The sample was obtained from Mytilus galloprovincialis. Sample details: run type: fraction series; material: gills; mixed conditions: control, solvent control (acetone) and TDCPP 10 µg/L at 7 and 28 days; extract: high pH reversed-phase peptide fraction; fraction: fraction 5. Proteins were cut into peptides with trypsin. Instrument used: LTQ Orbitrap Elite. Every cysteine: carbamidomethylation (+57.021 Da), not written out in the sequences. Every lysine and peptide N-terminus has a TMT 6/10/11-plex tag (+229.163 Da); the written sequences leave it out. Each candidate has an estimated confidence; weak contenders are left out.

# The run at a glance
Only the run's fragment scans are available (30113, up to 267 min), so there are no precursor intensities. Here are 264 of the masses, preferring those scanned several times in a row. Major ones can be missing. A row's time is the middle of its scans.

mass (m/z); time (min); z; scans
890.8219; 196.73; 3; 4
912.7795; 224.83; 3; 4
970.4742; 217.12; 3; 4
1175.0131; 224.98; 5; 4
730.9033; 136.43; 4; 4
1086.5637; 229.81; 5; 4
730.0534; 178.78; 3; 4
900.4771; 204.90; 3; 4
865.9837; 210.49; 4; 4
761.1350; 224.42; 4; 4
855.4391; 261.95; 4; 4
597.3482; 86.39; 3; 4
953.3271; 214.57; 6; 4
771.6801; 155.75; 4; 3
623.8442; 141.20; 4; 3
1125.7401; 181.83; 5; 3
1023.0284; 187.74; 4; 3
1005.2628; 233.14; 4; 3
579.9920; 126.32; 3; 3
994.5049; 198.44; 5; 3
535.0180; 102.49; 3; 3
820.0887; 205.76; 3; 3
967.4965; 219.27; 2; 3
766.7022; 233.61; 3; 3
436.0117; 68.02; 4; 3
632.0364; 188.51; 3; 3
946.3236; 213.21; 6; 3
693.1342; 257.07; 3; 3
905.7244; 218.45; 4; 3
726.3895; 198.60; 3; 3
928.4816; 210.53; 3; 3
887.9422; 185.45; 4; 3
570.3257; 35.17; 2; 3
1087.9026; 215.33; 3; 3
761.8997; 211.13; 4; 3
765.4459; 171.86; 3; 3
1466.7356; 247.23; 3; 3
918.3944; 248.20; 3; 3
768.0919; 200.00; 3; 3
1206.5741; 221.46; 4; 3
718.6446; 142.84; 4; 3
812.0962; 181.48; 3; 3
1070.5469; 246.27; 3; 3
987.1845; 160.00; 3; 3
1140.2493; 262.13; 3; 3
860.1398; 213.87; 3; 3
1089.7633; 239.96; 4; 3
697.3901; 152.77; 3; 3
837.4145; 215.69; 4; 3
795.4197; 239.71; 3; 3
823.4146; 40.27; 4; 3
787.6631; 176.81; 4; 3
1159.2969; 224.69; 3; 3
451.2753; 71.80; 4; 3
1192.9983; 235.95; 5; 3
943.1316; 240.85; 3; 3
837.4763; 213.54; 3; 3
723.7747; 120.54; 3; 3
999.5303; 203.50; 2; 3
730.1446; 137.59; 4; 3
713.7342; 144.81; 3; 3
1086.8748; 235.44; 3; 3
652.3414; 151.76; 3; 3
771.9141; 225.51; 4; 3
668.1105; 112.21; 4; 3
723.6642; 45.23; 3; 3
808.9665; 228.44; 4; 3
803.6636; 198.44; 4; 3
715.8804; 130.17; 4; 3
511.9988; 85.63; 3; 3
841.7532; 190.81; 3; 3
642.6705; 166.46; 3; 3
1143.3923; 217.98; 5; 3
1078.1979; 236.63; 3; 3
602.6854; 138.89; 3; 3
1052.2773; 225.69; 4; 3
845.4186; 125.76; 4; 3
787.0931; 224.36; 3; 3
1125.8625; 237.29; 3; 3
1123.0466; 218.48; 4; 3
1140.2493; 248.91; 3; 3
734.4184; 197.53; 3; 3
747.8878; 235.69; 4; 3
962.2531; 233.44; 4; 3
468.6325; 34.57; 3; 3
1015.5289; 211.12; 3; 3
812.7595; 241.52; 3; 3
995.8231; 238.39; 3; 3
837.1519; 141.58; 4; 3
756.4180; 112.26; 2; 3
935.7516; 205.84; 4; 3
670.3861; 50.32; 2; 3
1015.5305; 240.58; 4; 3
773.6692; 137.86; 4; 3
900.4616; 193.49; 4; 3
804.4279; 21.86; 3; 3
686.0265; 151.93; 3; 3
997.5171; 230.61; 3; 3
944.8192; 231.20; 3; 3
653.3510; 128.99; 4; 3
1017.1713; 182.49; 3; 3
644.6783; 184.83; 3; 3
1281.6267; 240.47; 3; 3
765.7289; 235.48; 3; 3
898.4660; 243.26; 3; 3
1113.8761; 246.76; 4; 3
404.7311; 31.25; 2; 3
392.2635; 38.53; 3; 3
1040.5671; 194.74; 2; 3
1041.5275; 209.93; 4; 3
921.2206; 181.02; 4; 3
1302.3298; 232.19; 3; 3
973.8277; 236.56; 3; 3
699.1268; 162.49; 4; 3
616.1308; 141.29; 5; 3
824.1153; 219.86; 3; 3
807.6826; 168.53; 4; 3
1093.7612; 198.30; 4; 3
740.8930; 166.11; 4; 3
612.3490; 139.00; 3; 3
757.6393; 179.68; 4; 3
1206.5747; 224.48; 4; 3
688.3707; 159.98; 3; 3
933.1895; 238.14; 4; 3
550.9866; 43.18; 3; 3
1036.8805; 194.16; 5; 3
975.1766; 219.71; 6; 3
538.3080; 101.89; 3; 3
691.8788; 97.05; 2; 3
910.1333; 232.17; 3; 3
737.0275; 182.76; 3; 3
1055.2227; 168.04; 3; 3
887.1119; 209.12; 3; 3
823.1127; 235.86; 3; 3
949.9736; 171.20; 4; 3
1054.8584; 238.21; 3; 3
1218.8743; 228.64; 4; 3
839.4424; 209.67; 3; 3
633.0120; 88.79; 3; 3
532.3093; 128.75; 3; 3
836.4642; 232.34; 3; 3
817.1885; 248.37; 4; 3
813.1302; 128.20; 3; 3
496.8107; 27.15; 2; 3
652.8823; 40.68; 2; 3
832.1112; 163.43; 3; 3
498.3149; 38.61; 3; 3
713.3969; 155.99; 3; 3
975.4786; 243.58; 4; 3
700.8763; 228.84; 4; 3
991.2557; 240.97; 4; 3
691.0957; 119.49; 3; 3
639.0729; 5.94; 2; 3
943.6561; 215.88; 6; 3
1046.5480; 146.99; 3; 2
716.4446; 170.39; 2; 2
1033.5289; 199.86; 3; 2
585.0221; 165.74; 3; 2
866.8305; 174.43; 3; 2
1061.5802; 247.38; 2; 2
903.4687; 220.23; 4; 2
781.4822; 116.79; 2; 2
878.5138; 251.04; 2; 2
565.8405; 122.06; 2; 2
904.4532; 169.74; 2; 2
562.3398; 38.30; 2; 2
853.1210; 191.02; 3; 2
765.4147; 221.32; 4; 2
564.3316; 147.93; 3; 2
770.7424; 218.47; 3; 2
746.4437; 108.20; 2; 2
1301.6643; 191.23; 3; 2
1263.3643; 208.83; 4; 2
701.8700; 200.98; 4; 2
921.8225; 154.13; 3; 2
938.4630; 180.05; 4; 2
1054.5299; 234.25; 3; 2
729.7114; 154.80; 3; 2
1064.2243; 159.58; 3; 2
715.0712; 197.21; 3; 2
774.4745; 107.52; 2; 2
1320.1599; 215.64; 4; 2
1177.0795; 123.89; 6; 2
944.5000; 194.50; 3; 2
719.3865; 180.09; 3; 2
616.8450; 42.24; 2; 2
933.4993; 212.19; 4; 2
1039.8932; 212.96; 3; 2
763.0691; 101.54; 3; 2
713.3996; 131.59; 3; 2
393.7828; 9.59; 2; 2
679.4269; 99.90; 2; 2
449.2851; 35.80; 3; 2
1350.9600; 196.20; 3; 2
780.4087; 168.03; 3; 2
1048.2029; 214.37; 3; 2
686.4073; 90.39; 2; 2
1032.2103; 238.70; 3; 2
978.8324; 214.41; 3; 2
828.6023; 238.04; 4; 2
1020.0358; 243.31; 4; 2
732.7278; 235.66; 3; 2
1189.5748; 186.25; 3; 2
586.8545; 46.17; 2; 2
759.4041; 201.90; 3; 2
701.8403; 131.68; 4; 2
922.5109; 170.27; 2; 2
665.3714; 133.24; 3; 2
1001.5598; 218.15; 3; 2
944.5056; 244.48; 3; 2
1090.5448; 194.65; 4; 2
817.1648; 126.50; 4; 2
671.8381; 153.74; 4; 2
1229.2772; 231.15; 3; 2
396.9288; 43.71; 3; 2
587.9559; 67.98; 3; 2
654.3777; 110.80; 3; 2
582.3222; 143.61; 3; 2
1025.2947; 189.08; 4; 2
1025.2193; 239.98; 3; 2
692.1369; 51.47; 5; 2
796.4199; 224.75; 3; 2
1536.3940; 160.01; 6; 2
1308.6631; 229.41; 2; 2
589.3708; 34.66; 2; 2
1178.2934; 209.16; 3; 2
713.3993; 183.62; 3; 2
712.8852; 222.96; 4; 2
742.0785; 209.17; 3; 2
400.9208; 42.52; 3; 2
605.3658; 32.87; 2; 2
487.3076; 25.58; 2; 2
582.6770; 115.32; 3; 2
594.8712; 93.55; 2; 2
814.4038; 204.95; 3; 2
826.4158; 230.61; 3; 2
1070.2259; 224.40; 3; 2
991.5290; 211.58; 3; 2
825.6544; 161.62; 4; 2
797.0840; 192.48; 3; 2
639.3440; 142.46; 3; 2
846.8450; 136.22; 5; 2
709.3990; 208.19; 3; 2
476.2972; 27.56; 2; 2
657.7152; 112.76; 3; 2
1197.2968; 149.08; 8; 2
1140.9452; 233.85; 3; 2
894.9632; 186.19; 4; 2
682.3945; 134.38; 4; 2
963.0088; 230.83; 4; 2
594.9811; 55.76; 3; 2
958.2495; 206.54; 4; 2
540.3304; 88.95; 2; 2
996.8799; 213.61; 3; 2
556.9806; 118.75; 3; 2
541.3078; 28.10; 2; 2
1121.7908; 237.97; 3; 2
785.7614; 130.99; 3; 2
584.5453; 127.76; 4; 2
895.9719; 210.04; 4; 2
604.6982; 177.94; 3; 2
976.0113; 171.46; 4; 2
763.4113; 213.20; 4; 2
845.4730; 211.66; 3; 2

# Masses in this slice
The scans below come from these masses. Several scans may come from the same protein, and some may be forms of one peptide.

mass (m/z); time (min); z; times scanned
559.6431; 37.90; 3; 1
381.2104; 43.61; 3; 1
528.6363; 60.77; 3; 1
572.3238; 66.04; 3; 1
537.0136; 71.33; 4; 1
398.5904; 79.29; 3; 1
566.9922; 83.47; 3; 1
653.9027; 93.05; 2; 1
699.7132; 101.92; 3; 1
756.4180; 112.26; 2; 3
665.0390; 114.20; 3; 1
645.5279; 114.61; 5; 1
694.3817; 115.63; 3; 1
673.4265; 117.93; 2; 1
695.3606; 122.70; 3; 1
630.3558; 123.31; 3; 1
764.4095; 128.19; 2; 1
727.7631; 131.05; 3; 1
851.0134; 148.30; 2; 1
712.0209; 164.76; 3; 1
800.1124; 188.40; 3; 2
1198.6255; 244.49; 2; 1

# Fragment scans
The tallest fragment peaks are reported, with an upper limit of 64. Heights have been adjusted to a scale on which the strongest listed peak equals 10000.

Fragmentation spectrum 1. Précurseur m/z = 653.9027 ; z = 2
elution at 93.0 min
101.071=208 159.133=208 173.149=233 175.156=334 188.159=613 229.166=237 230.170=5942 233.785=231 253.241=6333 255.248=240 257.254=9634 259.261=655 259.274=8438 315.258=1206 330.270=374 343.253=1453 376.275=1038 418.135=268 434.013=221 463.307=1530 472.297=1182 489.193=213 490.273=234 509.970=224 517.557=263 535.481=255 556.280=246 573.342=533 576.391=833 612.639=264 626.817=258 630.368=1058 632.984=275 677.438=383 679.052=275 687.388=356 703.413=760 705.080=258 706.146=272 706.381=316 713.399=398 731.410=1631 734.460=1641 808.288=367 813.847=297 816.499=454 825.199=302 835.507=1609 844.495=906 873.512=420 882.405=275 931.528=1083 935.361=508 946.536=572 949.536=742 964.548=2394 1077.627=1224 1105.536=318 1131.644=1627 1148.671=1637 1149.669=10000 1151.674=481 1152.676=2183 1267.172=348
Candidate peptides:
  LETGTISK	99%
Protein: Peptide chain release factor subunit 3 (MGAL_10B041254, A0A8B6GPZ6)
What each peak is: y1 = 376.275; y2 = 463.307; y3 = 576.391; y4 = 677.438; y5 = 734.460; y6 = 835.507; y7 = 964.548; b1 = 343.253; b2 = 472.297; b3 = 573.342; b4 = 630.368; b5 = 731.410; b6 = 844.495; b7 = 931.528; y7-H2O = 946.536; b5-H2O = 713.399; a1 = 315.258; a5 = 703.413; a6 = 816.499; cleaved tag = 230.170

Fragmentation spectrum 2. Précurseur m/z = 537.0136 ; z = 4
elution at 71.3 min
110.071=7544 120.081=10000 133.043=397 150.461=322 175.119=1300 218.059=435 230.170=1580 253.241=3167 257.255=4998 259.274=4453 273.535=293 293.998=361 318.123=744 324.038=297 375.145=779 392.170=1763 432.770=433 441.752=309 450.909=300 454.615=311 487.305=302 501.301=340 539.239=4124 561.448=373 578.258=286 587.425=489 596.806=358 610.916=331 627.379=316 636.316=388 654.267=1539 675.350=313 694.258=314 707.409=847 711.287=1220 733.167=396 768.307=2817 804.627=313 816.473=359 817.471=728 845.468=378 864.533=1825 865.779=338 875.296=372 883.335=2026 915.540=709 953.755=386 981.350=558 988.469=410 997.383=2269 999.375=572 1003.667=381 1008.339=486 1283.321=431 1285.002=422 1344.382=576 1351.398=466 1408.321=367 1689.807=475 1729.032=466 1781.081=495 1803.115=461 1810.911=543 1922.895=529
Candidate peptides:
  KYNHFNDGGDFGCR	99%
Protein: Large ribosomal subunit protein uL30 (MGAL_10B033177, A0A8B6E6I0)
What each peak is: y1 = 175.119; y3 = 392.170; y4 = 539.239; y5 = 654.267; y6 = 711.287; y7 = 768.307; y8 = 883.335; y9 = 997.383; b1 = 587.425; b3 = 864.533; b3^2 = 432.770; b4^2 = 501.301; y2-NH3 = 318.123; y3-NH3 = 375.145; y6-NH3 = 694.258; internal GC = 218.059; H immonium = 110.071; F immonium = 120.081; C(cam) immonium = 133.043; cleaved tag = 230.170

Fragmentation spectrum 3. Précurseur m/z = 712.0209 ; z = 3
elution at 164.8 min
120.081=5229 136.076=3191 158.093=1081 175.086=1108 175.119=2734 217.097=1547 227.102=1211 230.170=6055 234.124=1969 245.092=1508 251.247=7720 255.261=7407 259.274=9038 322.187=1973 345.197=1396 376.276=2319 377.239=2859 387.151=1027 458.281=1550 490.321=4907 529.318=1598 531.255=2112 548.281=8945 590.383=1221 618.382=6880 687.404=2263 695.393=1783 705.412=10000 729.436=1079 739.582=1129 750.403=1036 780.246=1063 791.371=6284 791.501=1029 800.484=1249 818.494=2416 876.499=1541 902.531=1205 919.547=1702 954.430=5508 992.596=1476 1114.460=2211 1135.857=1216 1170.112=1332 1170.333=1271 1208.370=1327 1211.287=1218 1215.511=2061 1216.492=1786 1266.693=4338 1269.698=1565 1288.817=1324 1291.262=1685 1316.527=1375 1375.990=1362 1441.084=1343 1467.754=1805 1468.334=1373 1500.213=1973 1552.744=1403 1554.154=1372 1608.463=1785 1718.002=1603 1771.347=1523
Candidate peptides:
  FIQSLTTCYNEPEFR	99%
Protein: Uncharacterized protein (MGAL_10B075831, A0A8B6FBQ4)
What each peak is: y1 = 175.119; y2 = 322.187; y4 = 548.281; y6 = 791.371; y7 = 954.430; y8 = 1114.460; y9 = 1215.511; b1 = 377.239; b2 = 490.321; b3 = 618.382; b4 = 705.412; b5 = 818.494; b6 = 919.547; y1-NH3 = 158.093; y4-NH3 = 531.255; b4-H2O = 687.404; b5-H2O = 800.484; a3 = 590.383; internal EP = 227.102; F immonium = 120.081; Y immonium = 136.076; cleaved tag = 230.170

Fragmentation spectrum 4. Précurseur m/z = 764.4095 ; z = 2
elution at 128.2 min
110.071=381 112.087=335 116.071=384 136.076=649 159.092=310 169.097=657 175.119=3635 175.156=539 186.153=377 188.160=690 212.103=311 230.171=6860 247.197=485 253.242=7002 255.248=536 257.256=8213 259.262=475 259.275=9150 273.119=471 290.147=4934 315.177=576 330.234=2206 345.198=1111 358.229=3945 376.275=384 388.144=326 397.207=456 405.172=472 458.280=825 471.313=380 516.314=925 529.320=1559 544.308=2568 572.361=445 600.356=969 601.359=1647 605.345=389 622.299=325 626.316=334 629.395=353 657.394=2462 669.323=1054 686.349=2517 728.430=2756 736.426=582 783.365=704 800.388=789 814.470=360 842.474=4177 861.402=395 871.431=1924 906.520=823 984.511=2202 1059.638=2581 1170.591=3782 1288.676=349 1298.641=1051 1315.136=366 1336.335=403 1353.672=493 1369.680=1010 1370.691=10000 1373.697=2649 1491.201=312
Candidate peptides:
  QWLANPALDDR	99%
Protein: Vinculin (MGAL_10B058989, A0A8B6BJ49)
What each peak is: y1 = 175.119; y2 = 290.147; y3 = 405.172; y6 = 686.349; y7 = 800.388; y8 = 871.431; y9 = 984.511; y10 = 1170.591; b1 = 358.229; b2 = 544.308; b3 = 657.394; b4 = 728.430; b5 = 842.474; y2-NH3 = 273.119; y3-NH3 = 388.144; y6-NH3 = 669.323; y7-NH3 = 783.365; a1 = 330.234; a2 = 516.314; a3 = 629.395; internal PALD = 397.207; R-NH3 immonium = 112.087; W immonium = 159.092; cleaved tag = 230.171

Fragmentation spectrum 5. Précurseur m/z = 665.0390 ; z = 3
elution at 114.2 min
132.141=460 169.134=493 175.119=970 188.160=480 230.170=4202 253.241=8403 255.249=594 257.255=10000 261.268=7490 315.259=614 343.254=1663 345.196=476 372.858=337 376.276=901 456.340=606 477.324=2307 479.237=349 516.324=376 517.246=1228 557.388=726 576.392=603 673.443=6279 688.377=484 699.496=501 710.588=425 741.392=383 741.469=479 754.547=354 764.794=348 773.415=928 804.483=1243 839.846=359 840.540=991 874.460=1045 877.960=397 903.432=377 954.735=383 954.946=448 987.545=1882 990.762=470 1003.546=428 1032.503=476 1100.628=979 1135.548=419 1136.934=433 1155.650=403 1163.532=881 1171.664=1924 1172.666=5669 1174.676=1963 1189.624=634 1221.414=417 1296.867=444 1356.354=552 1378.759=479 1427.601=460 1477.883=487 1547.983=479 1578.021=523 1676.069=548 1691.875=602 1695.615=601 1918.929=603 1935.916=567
Candidate peptides:
  DGDKEWMPVTK	99%
Protein: Small ribosomal subunit protein uS5 (MGAL_10B072750, A0A8B6HN22)
What each peak is: y1 = 376.276; y2 = 477.324; y3 = 576.392; y4 = 673.443; y5 = 804.483; b1 = 345.196; b3 = 517.246; b5 = 1003.546; b6 = 1189.624; cleaved tag = 230.170

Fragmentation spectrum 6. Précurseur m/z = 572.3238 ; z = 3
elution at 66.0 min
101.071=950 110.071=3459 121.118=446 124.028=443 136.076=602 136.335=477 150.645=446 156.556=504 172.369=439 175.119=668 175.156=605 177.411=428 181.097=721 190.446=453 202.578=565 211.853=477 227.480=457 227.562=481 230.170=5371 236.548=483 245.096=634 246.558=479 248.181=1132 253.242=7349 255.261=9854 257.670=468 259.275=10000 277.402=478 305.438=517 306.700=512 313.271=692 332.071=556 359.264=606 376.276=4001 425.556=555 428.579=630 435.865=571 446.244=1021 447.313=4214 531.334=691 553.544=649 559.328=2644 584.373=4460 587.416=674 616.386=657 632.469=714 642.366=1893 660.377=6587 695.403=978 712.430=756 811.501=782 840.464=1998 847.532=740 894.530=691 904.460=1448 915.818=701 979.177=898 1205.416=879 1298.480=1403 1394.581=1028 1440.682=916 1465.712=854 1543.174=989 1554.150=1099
Candidate peptides:
  DTITPM[Oxidation]VQHAK	99%
Protein: Vinculin (MGAL_10B058989, A0A8B6BJ49)
What each peak is: y1 = 376.276; y2 = 447.313; y3 = 584.373; y4 = 712.430; y5 = 811.501; b2 = 446.244; b3 = 559.328; b4 = 660.377; b6 = 904.460; y4-NH3 = 695.403; y6-CH4SO = 894.530; b4-H2O = 642.366; b6-CH4SO = 840.464; a3 = 531.334; Q immonium = 101.071; H immonium = 110.071; cleaved tag = 230.170

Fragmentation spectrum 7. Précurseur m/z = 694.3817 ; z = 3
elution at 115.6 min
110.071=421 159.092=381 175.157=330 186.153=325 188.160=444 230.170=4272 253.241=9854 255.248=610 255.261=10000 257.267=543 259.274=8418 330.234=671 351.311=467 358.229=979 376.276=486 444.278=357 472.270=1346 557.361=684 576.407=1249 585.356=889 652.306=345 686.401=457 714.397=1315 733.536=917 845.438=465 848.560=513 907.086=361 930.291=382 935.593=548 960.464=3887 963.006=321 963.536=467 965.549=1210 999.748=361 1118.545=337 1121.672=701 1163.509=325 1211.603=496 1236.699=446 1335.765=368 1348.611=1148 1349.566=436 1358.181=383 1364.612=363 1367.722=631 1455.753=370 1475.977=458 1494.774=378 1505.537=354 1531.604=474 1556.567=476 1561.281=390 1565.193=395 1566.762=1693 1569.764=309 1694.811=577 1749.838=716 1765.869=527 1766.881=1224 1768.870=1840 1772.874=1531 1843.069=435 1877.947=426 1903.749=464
Candidate peptides:
  QNLEMDWSDKK	99%
Protein: Tektin (MGAL_10B089700, A0A8B6FPY5)
What each peak is: y1 = 376.276; y2 = 733.536; y3 = 848.560; y4 = 935.593; y5 = 1121.672; y6 = 1236.699; b1 = 358.229; b2 = 472.270; b3 = 585.356; b4 = 714.397; b5 = 845.438; b6 = 960.464; b9 = 1348.611; a1 = 330.234; a2 = 444.278; a3 = 557.361; a4 = 686.401; W immonium = 159.092; cleaved tag = 230.170

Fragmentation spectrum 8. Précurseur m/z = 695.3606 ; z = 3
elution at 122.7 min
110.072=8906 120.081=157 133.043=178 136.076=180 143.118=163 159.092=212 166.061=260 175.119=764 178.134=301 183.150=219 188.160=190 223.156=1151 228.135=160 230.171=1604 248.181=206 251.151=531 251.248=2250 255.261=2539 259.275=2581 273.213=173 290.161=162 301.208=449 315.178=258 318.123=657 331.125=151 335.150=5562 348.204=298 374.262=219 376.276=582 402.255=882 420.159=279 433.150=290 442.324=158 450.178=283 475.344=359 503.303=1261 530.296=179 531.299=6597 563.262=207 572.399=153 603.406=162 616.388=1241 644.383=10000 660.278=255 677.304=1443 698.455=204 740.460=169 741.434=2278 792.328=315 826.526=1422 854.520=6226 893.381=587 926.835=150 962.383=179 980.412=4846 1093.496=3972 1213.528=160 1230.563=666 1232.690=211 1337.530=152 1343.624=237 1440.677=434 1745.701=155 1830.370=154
Candidate peptides:
  ATEIPLHISTDNLN[Deamidated]CR	99%
Protein: Tektin (MGAL_10B089700, A0A8B6FPY5)
What each peak is: y1 = 175.119; y2 = 335.150; y3 = 450.178; y4 = 563.262; y5 = 677.304; y6 = 792.328; y7 = 893.381; y8 = 980.412; y9 = 1093.496; y10 = 1230.563; b1 = 301.208; b2 = 402.255; b3 = 531.299; b4 = 644.383; b5 = 741.434; b6 = 854.520; y2-NH3 = 318.123; y3-NH3 = 433.150; y5-NH3 = 660.278; y10-NH3 = 1213.528; a1 = 273.213; a2 = 374.262; a3 = 503.303; a4 = 616.388; a6 = 826.526; internal LH-CO = 223.156; internal NL = 228.135; internal LH = 251.151; internal TDN = 331.125; internal PLH = 348.204; H immonium = 110.072; C(cam) immonium = 133.043; cleaved tag = 230.171

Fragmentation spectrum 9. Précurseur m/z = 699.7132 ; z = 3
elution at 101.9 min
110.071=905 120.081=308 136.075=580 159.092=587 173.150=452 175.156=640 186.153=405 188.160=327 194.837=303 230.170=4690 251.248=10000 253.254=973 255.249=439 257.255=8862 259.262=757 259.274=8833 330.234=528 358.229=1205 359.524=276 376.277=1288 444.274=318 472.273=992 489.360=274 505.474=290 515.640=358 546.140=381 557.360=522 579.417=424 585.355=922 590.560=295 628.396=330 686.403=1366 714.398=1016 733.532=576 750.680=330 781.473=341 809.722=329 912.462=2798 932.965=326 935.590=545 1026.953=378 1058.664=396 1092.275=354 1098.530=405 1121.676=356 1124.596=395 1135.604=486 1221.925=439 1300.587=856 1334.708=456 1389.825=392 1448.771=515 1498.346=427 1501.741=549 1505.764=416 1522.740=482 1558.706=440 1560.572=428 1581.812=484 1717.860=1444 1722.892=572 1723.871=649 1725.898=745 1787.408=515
Relative to scan 7, this peptide measures about 15.99 Da heavier. Shared peaks include scan 7's b1, b2, b3, b4, y1, y2, y4 and y5.
Candidate peptides:
  QNLEM[Oxidation]DWSDKK	90%
Protein: Tektin (MGAL_10B089700, A0A8B6FPY5)
What each peak is: y1 = 376.277; y2 = 733.532; y4 = 935.590; y5 = 1121.676; b1 = 358.229; b2 = 472.273; b3 = 585.355; b4 = 714.398; y8-CH4SO = 1448.771; y10-NH3 = 1722.892; b6-CH4SO = 912.462; a1 = 330.234; a2 = 444.274; a3 = 557.360; a4 = 686.403; W immonium = 159.092; cleaved tag = 230.170

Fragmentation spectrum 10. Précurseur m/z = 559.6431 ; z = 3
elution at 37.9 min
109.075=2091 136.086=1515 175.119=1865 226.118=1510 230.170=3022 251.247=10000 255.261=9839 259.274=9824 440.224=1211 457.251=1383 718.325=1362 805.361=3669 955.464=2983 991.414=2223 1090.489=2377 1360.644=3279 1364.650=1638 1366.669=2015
Candidate peptides:
  KVADSCTGPQR	99%
Protein: Vinculin (MGAL_10B058989, A0A8B6BJ49)
What each peak is: y1 = 175.119; y4 = 457.251; y6 = 718.325; y7 = 805.361; y9 = 991.414; y10 = 1090.489; y4-NH3 = 440.224; cleaved tag = 230.170

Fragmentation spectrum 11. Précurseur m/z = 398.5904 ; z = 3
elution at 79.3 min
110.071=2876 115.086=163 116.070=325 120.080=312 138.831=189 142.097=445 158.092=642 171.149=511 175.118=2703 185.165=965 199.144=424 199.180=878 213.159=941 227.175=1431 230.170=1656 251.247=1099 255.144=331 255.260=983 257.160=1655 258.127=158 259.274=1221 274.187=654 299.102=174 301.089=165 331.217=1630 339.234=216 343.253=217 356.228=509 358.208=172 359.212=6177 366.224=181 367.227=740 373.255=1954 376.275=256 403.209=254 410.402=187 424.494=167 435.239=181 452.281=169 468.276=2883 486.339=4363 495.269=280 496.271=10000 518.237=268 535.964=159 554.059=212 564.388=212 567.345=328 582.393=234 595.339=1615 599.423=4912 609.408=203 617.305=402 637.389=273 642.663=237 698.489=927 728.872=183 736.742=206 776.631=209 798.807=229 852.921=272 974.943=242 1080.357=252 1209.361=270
Candidate peptides:
  EHVLLVVR	99%
Protein: Dynein heavy chain, axonemal (MGAL_10B063052, A0A8B6HBF9)
What each peak is: y1 = 175.118; y2 = 274.187; y3 = 373.255; y4 = 486.339; y5 = 599.423; y6 = 698.489; b1 = 359.212; b2 = 496.271; b3 = 595.339; y1-NH3 = 158.092; y2-NH3 = 257.160; y3-NH3 = 356.228; y5-NH3 = 582.393; a1 = 331.217; a2 = 468.276; a3 = 567.345; internal VV-CO = 171.149; internal VL-CO = 185.165; internal VV = 199.144; internal LL-CO = 199.180; internal VL = 213.159; internal LL = 227.175; H immonium = 110.071; cleaved tag = 230.170

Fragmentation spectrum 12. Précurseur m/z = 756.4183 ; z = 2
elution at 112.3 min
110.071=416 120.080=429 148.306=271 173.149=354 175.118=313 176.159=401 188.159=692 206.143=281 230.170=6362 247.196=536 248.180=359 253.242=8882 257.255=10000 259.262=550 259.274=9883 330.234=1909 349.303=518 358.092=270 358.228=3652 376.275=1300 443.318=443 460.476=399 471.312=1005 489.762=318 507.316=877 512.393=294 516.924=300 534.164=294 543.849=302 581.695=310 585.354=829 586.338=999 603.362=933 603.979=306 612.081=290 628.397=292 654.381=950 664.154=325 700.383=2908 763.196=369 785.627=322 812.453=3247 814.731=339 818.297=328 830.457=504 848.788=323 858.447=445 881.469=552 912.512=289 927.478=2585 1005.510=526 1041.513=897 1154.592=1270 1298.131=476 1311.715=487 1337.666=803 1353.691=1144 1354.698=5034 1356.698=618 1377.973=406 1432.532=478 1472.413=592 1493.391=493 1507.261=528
Candidate peptides:
  QINN[Deamidated]GTFMK	99%
Protein: Large ribosomal subunit protein uL30 (MGAL_10B033177, A0A8B6E6I0)
What each peak is: y1 = 376.275; y2 = 507.316; y3 = 654.381; y5 = 812.453; y6 = 927.478; y7 = 1041.513; y8 = 1154.592; b1 = 358.228; b2 = 471.312; b3 = 585.354; b4 = 700.383; b6 = 858.447; b7 = 1005.510; a1 = 330.234; a2 = 443.318; a6 = 830.457; F immonium = 120.080; cleaved tag = 230.170

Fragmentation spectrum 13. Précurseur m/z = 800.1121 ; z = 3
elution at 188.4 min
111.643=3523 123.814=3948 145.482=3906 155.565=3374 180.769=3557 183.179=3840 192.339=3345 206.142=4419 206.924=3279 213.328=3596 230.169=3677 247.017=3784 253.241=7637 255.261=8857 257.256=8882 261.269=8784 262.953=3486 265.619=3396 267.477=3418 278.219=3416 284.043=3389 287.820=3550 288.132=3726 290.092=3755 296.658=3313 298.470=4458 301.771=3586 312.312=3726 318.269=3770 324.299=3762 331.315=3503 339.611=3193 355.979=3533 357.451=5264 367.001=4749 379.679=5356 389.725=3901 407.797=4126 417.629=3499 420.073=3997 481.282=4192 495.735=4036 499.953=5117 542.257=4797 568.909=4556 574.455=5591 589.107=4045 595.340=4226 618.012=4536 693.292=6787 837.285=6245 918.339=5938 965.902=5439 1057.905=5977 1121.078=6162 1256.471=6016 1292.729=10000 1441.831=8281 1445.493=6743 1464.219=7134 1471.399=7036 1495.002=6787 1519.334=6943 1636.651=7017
Candidate peptides: unidentified

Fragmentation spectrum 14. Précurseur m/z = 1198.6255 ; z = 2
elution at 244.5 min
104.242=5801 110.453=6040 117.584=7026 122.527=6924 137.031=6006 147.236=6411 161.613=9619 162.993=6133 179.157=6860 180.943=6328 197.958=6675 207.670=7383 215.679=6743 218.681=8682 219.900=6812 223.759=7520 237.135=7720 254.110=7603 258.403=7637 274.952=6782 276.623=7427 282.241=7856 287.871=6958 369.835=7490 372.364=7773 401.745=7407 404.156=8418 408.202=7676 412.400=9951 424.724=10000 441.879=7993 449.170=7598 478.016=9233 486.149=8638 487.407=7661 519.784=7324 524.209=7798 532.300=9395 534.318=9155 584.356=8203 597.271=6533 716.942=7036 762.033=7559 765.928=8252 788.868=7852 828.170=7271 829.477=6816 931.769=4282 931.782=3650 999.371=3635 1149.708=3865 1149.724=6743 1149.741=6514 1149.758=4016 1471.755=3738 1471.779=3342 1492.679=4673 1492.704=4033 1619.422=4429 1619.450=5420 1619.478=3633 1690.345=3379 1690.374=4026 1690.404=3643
Candidate peptides: not identified

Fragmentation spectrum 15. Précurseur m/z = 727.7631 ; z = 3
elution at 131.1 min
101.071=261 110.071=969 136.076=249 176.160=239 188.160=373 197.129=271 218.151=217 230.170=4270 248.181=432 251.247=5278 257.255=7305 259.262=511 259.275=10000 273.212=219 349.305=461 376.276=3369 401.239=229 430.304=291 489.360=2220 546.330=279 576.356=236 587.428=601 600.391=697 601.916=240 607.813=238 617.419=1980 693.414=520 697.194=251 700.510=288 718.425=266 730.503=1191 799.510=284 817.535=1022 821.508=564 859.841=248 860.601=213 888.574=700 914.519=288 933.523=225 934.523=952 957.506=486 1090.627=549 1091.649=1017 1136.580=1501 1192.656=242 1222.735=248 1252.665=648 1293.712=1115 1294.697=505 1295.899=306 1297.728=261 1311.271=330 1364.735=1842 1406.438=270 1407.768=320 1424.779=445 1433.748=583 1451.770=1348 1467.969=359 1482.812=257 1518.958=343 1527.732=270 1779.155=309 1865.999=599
Candidate peptides:
  KIFEDSDASLQIK	99%
Protein: Uncharacterized protein (MGAL_10B088817, A0A8B6HEA1)
What each peak is: y1 = 376.276; y2 = 489.360; y3 = 617.419; y4 = 730.503; y5 = 817.535; y6 = 888.574; y8 = 1090.627; b1 = 587.428; b2 = 700.510; b5 = 1091.649; b5^2 = 546.330; b7 = 1293.712; b8 = 1364.735; b9 = 1451.770; y3-NH3 = 600.391; Q immonium = 101.071; cleaved tag = 230.170

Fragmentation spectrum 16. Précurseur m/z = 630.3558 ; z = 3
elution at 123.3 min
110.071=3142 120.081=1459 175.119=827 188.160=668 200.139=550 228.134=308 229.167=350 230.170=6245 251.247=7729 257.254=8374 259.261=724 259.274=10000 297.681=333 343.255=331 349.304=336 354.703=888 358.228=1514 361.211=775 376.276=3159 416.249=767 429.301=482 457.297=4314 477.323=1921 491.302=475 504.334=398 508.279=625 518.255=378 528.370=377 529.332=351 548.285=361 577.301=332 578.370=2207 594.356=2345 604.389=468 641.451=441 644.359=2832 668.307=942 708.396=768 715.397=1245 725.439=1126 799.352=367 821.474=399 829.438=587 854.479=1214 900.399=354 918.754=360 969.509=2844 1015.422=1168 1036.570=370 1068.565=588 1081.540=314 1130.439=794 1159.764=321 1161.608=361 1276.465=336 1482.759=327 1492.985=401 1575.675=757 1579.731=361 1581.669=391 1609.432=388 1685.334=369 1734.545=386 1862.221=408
Candidate peptides:
  QVHNLVDEFTTK	99%
Protein: Dynein heavy chain, axonemal (MGAL_10B063052, A0A8B6HBF9)
What each peak is: y1 = 376.276; y2 = 477.323; y3 = 578.370; y4 = 725.439; y5 = 854.479; y6 = 969.509; b1 = 358.228; b2 = 457.297; b3 = 594.356; b3^2 = 297.681; b4 = 708.396; b4^2 = 354.703; b5 = 821.474; a2 = 429.301; H immonium = 110.071; F immonium = 120.081; cleaved tag = 230.170

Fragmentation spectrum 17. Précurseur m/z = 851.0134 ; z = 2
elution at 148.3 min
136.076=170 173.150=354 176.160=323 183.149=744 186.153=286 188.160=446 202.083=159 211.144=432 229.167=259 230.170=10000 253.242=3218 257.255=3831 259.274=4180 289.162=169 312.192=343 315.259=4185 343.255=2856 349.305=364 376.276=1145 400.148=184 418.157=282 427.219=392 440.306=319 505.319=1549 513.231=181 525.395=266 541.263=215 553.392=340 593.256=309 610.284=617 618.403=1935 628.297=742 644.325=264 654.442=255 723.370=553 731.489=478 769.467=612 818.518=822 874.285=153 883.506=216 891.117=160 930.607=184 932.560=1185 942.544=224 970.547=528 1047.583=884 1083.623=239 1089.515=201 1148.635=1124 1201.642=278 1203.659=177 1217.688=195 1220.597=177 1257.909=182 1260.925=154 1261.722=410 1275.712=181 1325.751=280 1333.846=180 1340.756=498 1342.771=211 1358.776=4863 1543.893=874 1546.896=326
Candidate peptides:
  IPLTDNSIIEK	99%
Protein: Large ribosomal subunit protein uL30 (MGAL_10B033177, A0A8B6E6I0)
What each peak is: y1 = 376.276; y2 = 505.319; y3 = 618.403; y4 = 731.489; y5 = 818.518; y6 = 932.560; y7 = 1047.583; y8 = 1148.635; y9 = 1261.722; y10 = 1358.776; b1 = 343.255; b2 = 440.306; b3 = 553.392; b4 = 654.442; b5 = 769.467; b6 = 883.506; b7 = 970.547; b8 = 1083.623; b10 = 1325.751; y10-H2O = 1340.756; a1 = 315.259; a3 = 525.395; a7 = 942.544; internal PL-CO = 183.149; internal NS = 202.083; internal PL = 211.144; internal PLT = 312.192; internal TDNS = 418.157; internal PLTD = 427.219; internal PLTDN = 541.263; internal PLTDNS = 628.297; cleaved tag = 230.170

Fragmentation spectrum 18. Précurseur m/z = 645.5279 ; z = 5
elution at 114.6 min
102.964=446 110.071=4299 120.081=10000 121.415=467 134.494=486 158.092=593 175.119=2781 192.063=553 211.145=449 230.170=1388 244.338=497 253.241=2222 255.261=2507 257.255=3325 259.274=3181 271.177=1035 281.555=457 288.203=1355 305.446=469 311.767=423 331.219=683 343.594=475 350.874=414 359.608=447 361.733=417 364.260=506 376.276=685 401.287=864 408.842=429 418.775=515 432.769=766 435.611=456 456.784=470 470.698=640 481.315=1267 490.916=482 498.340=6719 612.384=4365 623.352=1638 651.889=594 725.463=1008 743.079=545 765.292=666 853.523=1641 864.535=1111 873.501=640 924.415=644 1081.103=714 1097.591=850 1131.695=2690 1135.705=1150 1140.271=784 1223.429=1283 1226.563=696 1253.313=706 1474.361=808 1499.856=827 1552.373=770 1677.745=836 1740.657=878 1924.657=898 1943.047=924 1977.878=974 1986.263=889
Against scan 2, this peptide measures about 1078.58 Da heavier. Recurring here: that scan's b3, b3^2 and y1.
Candidate peptides:
  KYNHFNDGGDFGCREDQINPLLR	90%
Protein: Large ribosomal subunit protein uL30 (MGAL_10B033177, A0A8B6E6I0)
What each peak is: y1 = 175.119; y2 = 288.203; y3 = 401.287; y4 = 498.340; y5 = 612.384; y6 = 725.463; y7 = 853.523; y9 = 1097.591; y12^3 = 490.916; b3 = 864.535; b3^2 = 432.769; y1-NH3 = 158.092; y2-NH3 = 271.177; y4-NH3 = 481.315; b6-NH3^2 = 623.352; internal PL = 211.145; H immonium = 110.071; F immonium = 120.081; cleaved tag = 230.170

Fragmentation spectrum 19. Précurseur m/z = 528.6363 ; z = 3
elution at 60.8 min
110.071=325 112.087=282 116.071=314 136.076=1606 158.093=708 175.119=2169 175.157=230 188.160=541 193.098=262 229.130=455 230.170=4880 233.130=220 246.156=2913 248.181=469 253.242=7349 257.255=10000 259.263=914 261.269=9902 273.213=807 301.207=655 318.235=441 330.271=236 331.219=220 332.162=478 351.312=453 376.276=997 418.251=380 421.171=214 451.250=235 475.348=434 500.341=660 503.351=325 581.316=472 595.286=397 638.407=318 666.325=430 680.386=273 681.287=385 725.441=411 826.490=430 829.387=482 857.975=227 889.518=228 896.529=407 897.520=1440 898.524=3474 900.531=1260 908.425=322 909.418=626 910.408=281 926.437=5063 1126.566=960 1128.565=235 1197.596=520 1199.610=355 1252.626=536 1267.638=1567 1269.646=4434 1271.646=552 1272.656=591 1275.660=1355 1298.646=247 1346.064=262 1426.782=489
Candidate peptides:
  AKPYAGYEAR	99%
Protein: Uncharacterized protein (MGAL_10B087231, A0A8B6E4C1)
What each peak is: y1 = 175.119; y2 = 246.156; y5 = 595.286; y6 = 666.325; y7 = 829.387; y8 = 926.437; b1 = 301.207; y1-NH3 = 158.093; y2-NH3 = 229.130; y8-H2O = 908.425; y8-NH3 = 909.418; a1 = 273.213; internal PYA = 332.162; internal AGYE = 421.171; internal PYAGYE = 681.287; R-NH3 immonium = 112.087; Y immonium = 136.076; cleaved tag = 230.170

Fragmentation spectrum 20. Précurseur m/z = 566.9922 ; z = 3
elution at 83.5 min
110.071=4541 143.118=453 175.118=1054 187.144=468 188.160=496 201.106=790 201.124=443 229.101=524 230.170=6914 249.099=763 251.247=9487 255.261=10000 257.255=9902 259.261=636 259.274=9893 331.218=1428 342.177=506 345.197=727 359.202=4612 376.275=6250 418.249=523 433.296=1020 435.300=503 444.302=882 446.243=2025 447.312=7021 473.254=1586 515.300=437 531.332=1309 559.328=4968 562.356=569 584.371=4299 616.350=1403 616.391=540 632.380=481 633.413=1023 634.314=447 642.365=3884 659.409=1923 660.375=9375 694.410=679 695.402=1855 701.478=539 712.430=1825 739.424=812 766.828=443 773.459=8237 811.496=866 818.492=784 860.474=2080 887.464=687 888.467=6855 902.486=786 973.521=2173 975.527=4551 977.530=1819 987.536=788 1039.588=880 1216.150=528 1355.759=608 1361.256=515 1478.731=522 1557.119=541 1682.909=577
Compared with scan 6, the neutral mass is about 15.99 Da lighter. Recurring here: that scan's b2, b3, b4, y1, y2, y3, y4 and y5. Moved by the same mass: that scan's b6 to 888.467.
Candidate peptides:
  DTITPMVQHAK	99%
Protein: Vinculin (MGAL_10B058989, A0A8B6BJ49)
What each peak is: y1 = 376.275; y2 = 447.312; y3 = 584.371; y4 = 712.430; y5 = 811.496; y7 = 1039.588; b1 = 345.197; b2 = 446.243; b3 = 559.328; b4 = 660.375; b6 = 888.467; b7 = 987.536; y4-NH3 = 695.402; b4-H2O = 642.365; b5-H2O = 739.424; a2 = 418.249; a3 = 531.332; a4 = 632.380; a6 = 860.474; H immonium = 110.071; cleaved tag = 230.170

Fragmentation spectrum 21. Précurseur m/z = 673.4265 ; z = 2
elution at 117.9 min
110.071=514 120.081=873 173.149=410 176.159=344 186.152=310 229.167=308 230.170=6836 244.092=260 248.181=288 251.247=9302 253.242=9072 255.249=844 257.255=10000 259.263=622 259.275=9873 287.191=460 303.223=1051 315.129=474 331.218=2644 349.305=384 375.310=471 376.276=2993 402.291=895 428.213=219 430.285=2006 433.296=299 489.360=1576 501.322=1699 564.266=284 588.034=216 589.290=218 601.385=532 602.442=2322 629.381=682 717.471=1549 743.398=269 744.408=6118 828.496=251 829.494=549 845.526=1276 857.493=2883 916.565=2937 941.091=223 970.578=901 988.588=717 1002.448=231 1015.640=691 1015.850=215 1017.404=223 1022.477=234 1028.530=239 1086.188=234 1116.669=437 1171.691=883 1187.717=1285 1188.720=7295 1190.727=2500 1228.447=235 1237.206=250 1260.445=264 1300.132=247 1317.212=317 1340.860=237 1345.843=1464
Candidate peptides:
  TVAQDLLK	99%
Protein: Myosin I (MGAL_10B026150, A0A8B6BZN5)
What each peak is: y1 = 376.276; y2 = 489.360; y3 = 602.442; y4 = 717.471; y5 = 845.526; y6 = 916.565; y7 = 1015.640; b1 = 331.218; b2 = 430.285; b3 = 501.322; b4 = 629.381; b5 = 744.408; b6 = 857.493; b7 = 970.578; y5-NH3 = 828.496; a1 = 303.223; a2 = 402.291; a4 = 601.385; a6 = 829.494; prec = 1345.843; internal AQD = 315.129; internal AQDL = 428.213; cleaved tag = 230.170

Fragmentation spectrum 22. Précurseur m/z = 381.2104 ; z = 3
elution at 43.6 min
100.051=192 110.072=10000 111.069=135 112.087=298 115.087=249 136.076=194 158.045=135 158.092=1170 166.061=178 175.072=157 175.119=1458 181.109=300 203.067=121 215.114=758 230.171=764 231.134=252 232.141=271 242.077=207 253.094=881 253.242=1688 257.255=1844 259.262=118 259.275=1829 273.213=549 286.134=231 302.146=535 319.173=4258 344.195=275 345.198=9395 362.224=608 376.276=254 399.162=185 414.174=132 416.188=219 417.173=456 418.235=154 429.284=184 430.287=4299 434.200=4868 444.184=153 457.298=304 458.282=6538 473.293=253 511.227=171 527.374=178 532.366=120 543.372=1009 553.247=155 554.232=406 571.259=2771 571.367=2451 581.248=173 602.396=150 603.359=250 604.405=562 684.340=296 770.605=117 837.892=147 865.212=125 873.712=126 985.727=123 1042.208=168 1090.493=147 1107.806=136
Candidate peptides:
  DIIHDSGR	99%
Protein: Large ribosomal subunit protein uL2 (MGAL_10B002447, A0A8B6C5C7)
What each peak is: y1 = 175.119; y2 = 232.141; y3 = 319.173; y4 = 434.200; y5 = 571.259; y5^2 = 286.134; y6 = 684.340; b1 = 345.198; b2 = 458.282; b3 = 571.367; y1-NH3 = 158.092; y2-NH3 = 215.114; y3-NH3 = 302.146; y4-H2O = 416.188; y4-NH3 = 417.173; y5-H2O = 553.247; y5-NH3 = 554.232; a2 = 430.287; a3 = 543.372; internal DS-CO = 175.072; internal DS = 203.067; internal HD = 253.094; H immonium = 110.072; R-NH3 immonium = 112.087; cleaved tag = 230.171

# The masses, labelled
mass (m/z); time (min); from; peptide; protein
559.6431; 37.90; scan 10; KVADSCTGPQR; Vinculin (A0A8B6BJ49)
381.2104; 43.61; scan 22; DIIHDSGR; Large ribosomal subunit protein uL2 (A0A8B6C5C7)
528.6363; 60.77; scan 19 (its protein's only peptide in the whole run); AKPYAGYEAR; Uncharacterized protein (A0A8B6E4C1) (rests on one peptide)
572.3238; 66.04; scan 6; DTITPM[Oxidation]VQHAK; Vinculin (A0A8B6BJ49)
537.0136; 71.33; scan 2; KYNHFNDGGDFGCR; Large ribosomal subunit protein uL30 (A0A8B6E6I0)
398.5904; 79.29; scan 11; EHVLLVVR; Dynein heavy chain, axonemal (A0A8B6HBF9)
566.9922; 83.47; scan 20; DTITPMVQHAK; Vinculin (A0A8B6BJ49)
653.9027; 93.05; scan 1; LETGTISK; Peptide chain release factor subunit 3 (A0A8B6GPZ6)
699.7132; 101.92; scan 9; QNLEM[Oxidation]DWSDKK; Tektin (A0A8B6FPY5)
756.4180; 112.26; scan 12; QINN[Deamidated]GTFMK; Large ribosomal subunit protein uL30 (A0A8B6E6I0)
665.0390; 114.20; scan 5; DGDKEWMPVTK; Small ribosomal subunit protein uS5 (A0A8B6HN22)
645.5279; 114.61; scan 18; KYNHFNDGGDFGCREDQINPLLR; Large ribosomal subunit protein uL30 (A0A8B6E6I0)
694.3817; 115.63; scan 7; QNLEMDWSDKK; Tektin (A0A8B6FPY5)
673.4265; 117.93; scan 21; TVAQDLLK; Myosin I (A0A8B6BZN5)
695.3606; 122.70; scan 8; ATEIPLHISTDNLN[Deamidated]CR; Tektin (A0A8B6FPY5)
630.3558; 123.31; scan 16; QVHNLVDEFTTK; Dynein heavy chain, axonemal (A0A8B6HBF9)
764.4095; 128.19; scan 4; QWLANPALDDR; Vinculin (A0A8B6BJ49)
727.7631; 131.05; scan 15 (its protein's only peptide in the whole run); KIFEDSDASLQIK; Uncharacterized protein (A0A8B6HEA1) (rests on one peptide)
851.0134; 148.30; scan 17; IPLTDNSIIEK; Large ribosomal subunit protein uL30 (A0A8B6E6I0)
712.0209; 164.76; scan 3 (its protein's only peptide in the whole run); FIQSLTTCYNEPEFR; Uncharacterized protein (A0A8B6FBQ4) (rests on one peptide)
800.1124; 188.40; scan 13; unlabelled; -
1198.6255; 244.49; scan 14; unlabelled; -

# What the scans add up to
- Scans 2, 12, 17 and 18: 4 peptides of Large ribosomal subunit protein uL30 (MGAL_10B033177, A0A8B6E6I0). These scans cover residues 124-132, 175-185 and 231-253 of its 256 residues.
- Scans 4, 6, 10 and 20: 3 peptides of Vinculin (MGAL_10B058989, A0A8B6BJ49). These scans cover residues 394-404, 420-430 and 685-695 of its 972 residues.
- Scans 7, 8 and 9: 2 peptides of Tektin (MGAL_10B089700, A0A8B6FPY5). These scans cover residues 146-161 and 211-221 of its 449 residues.
- Scans 11 and 16: 2 peptides of Dynein heavy chain, axonemal (MGAL_10B063052, A0A8B6HBF9). These scans cover residues 780-787 and 1260-1271 of its 2006 residues.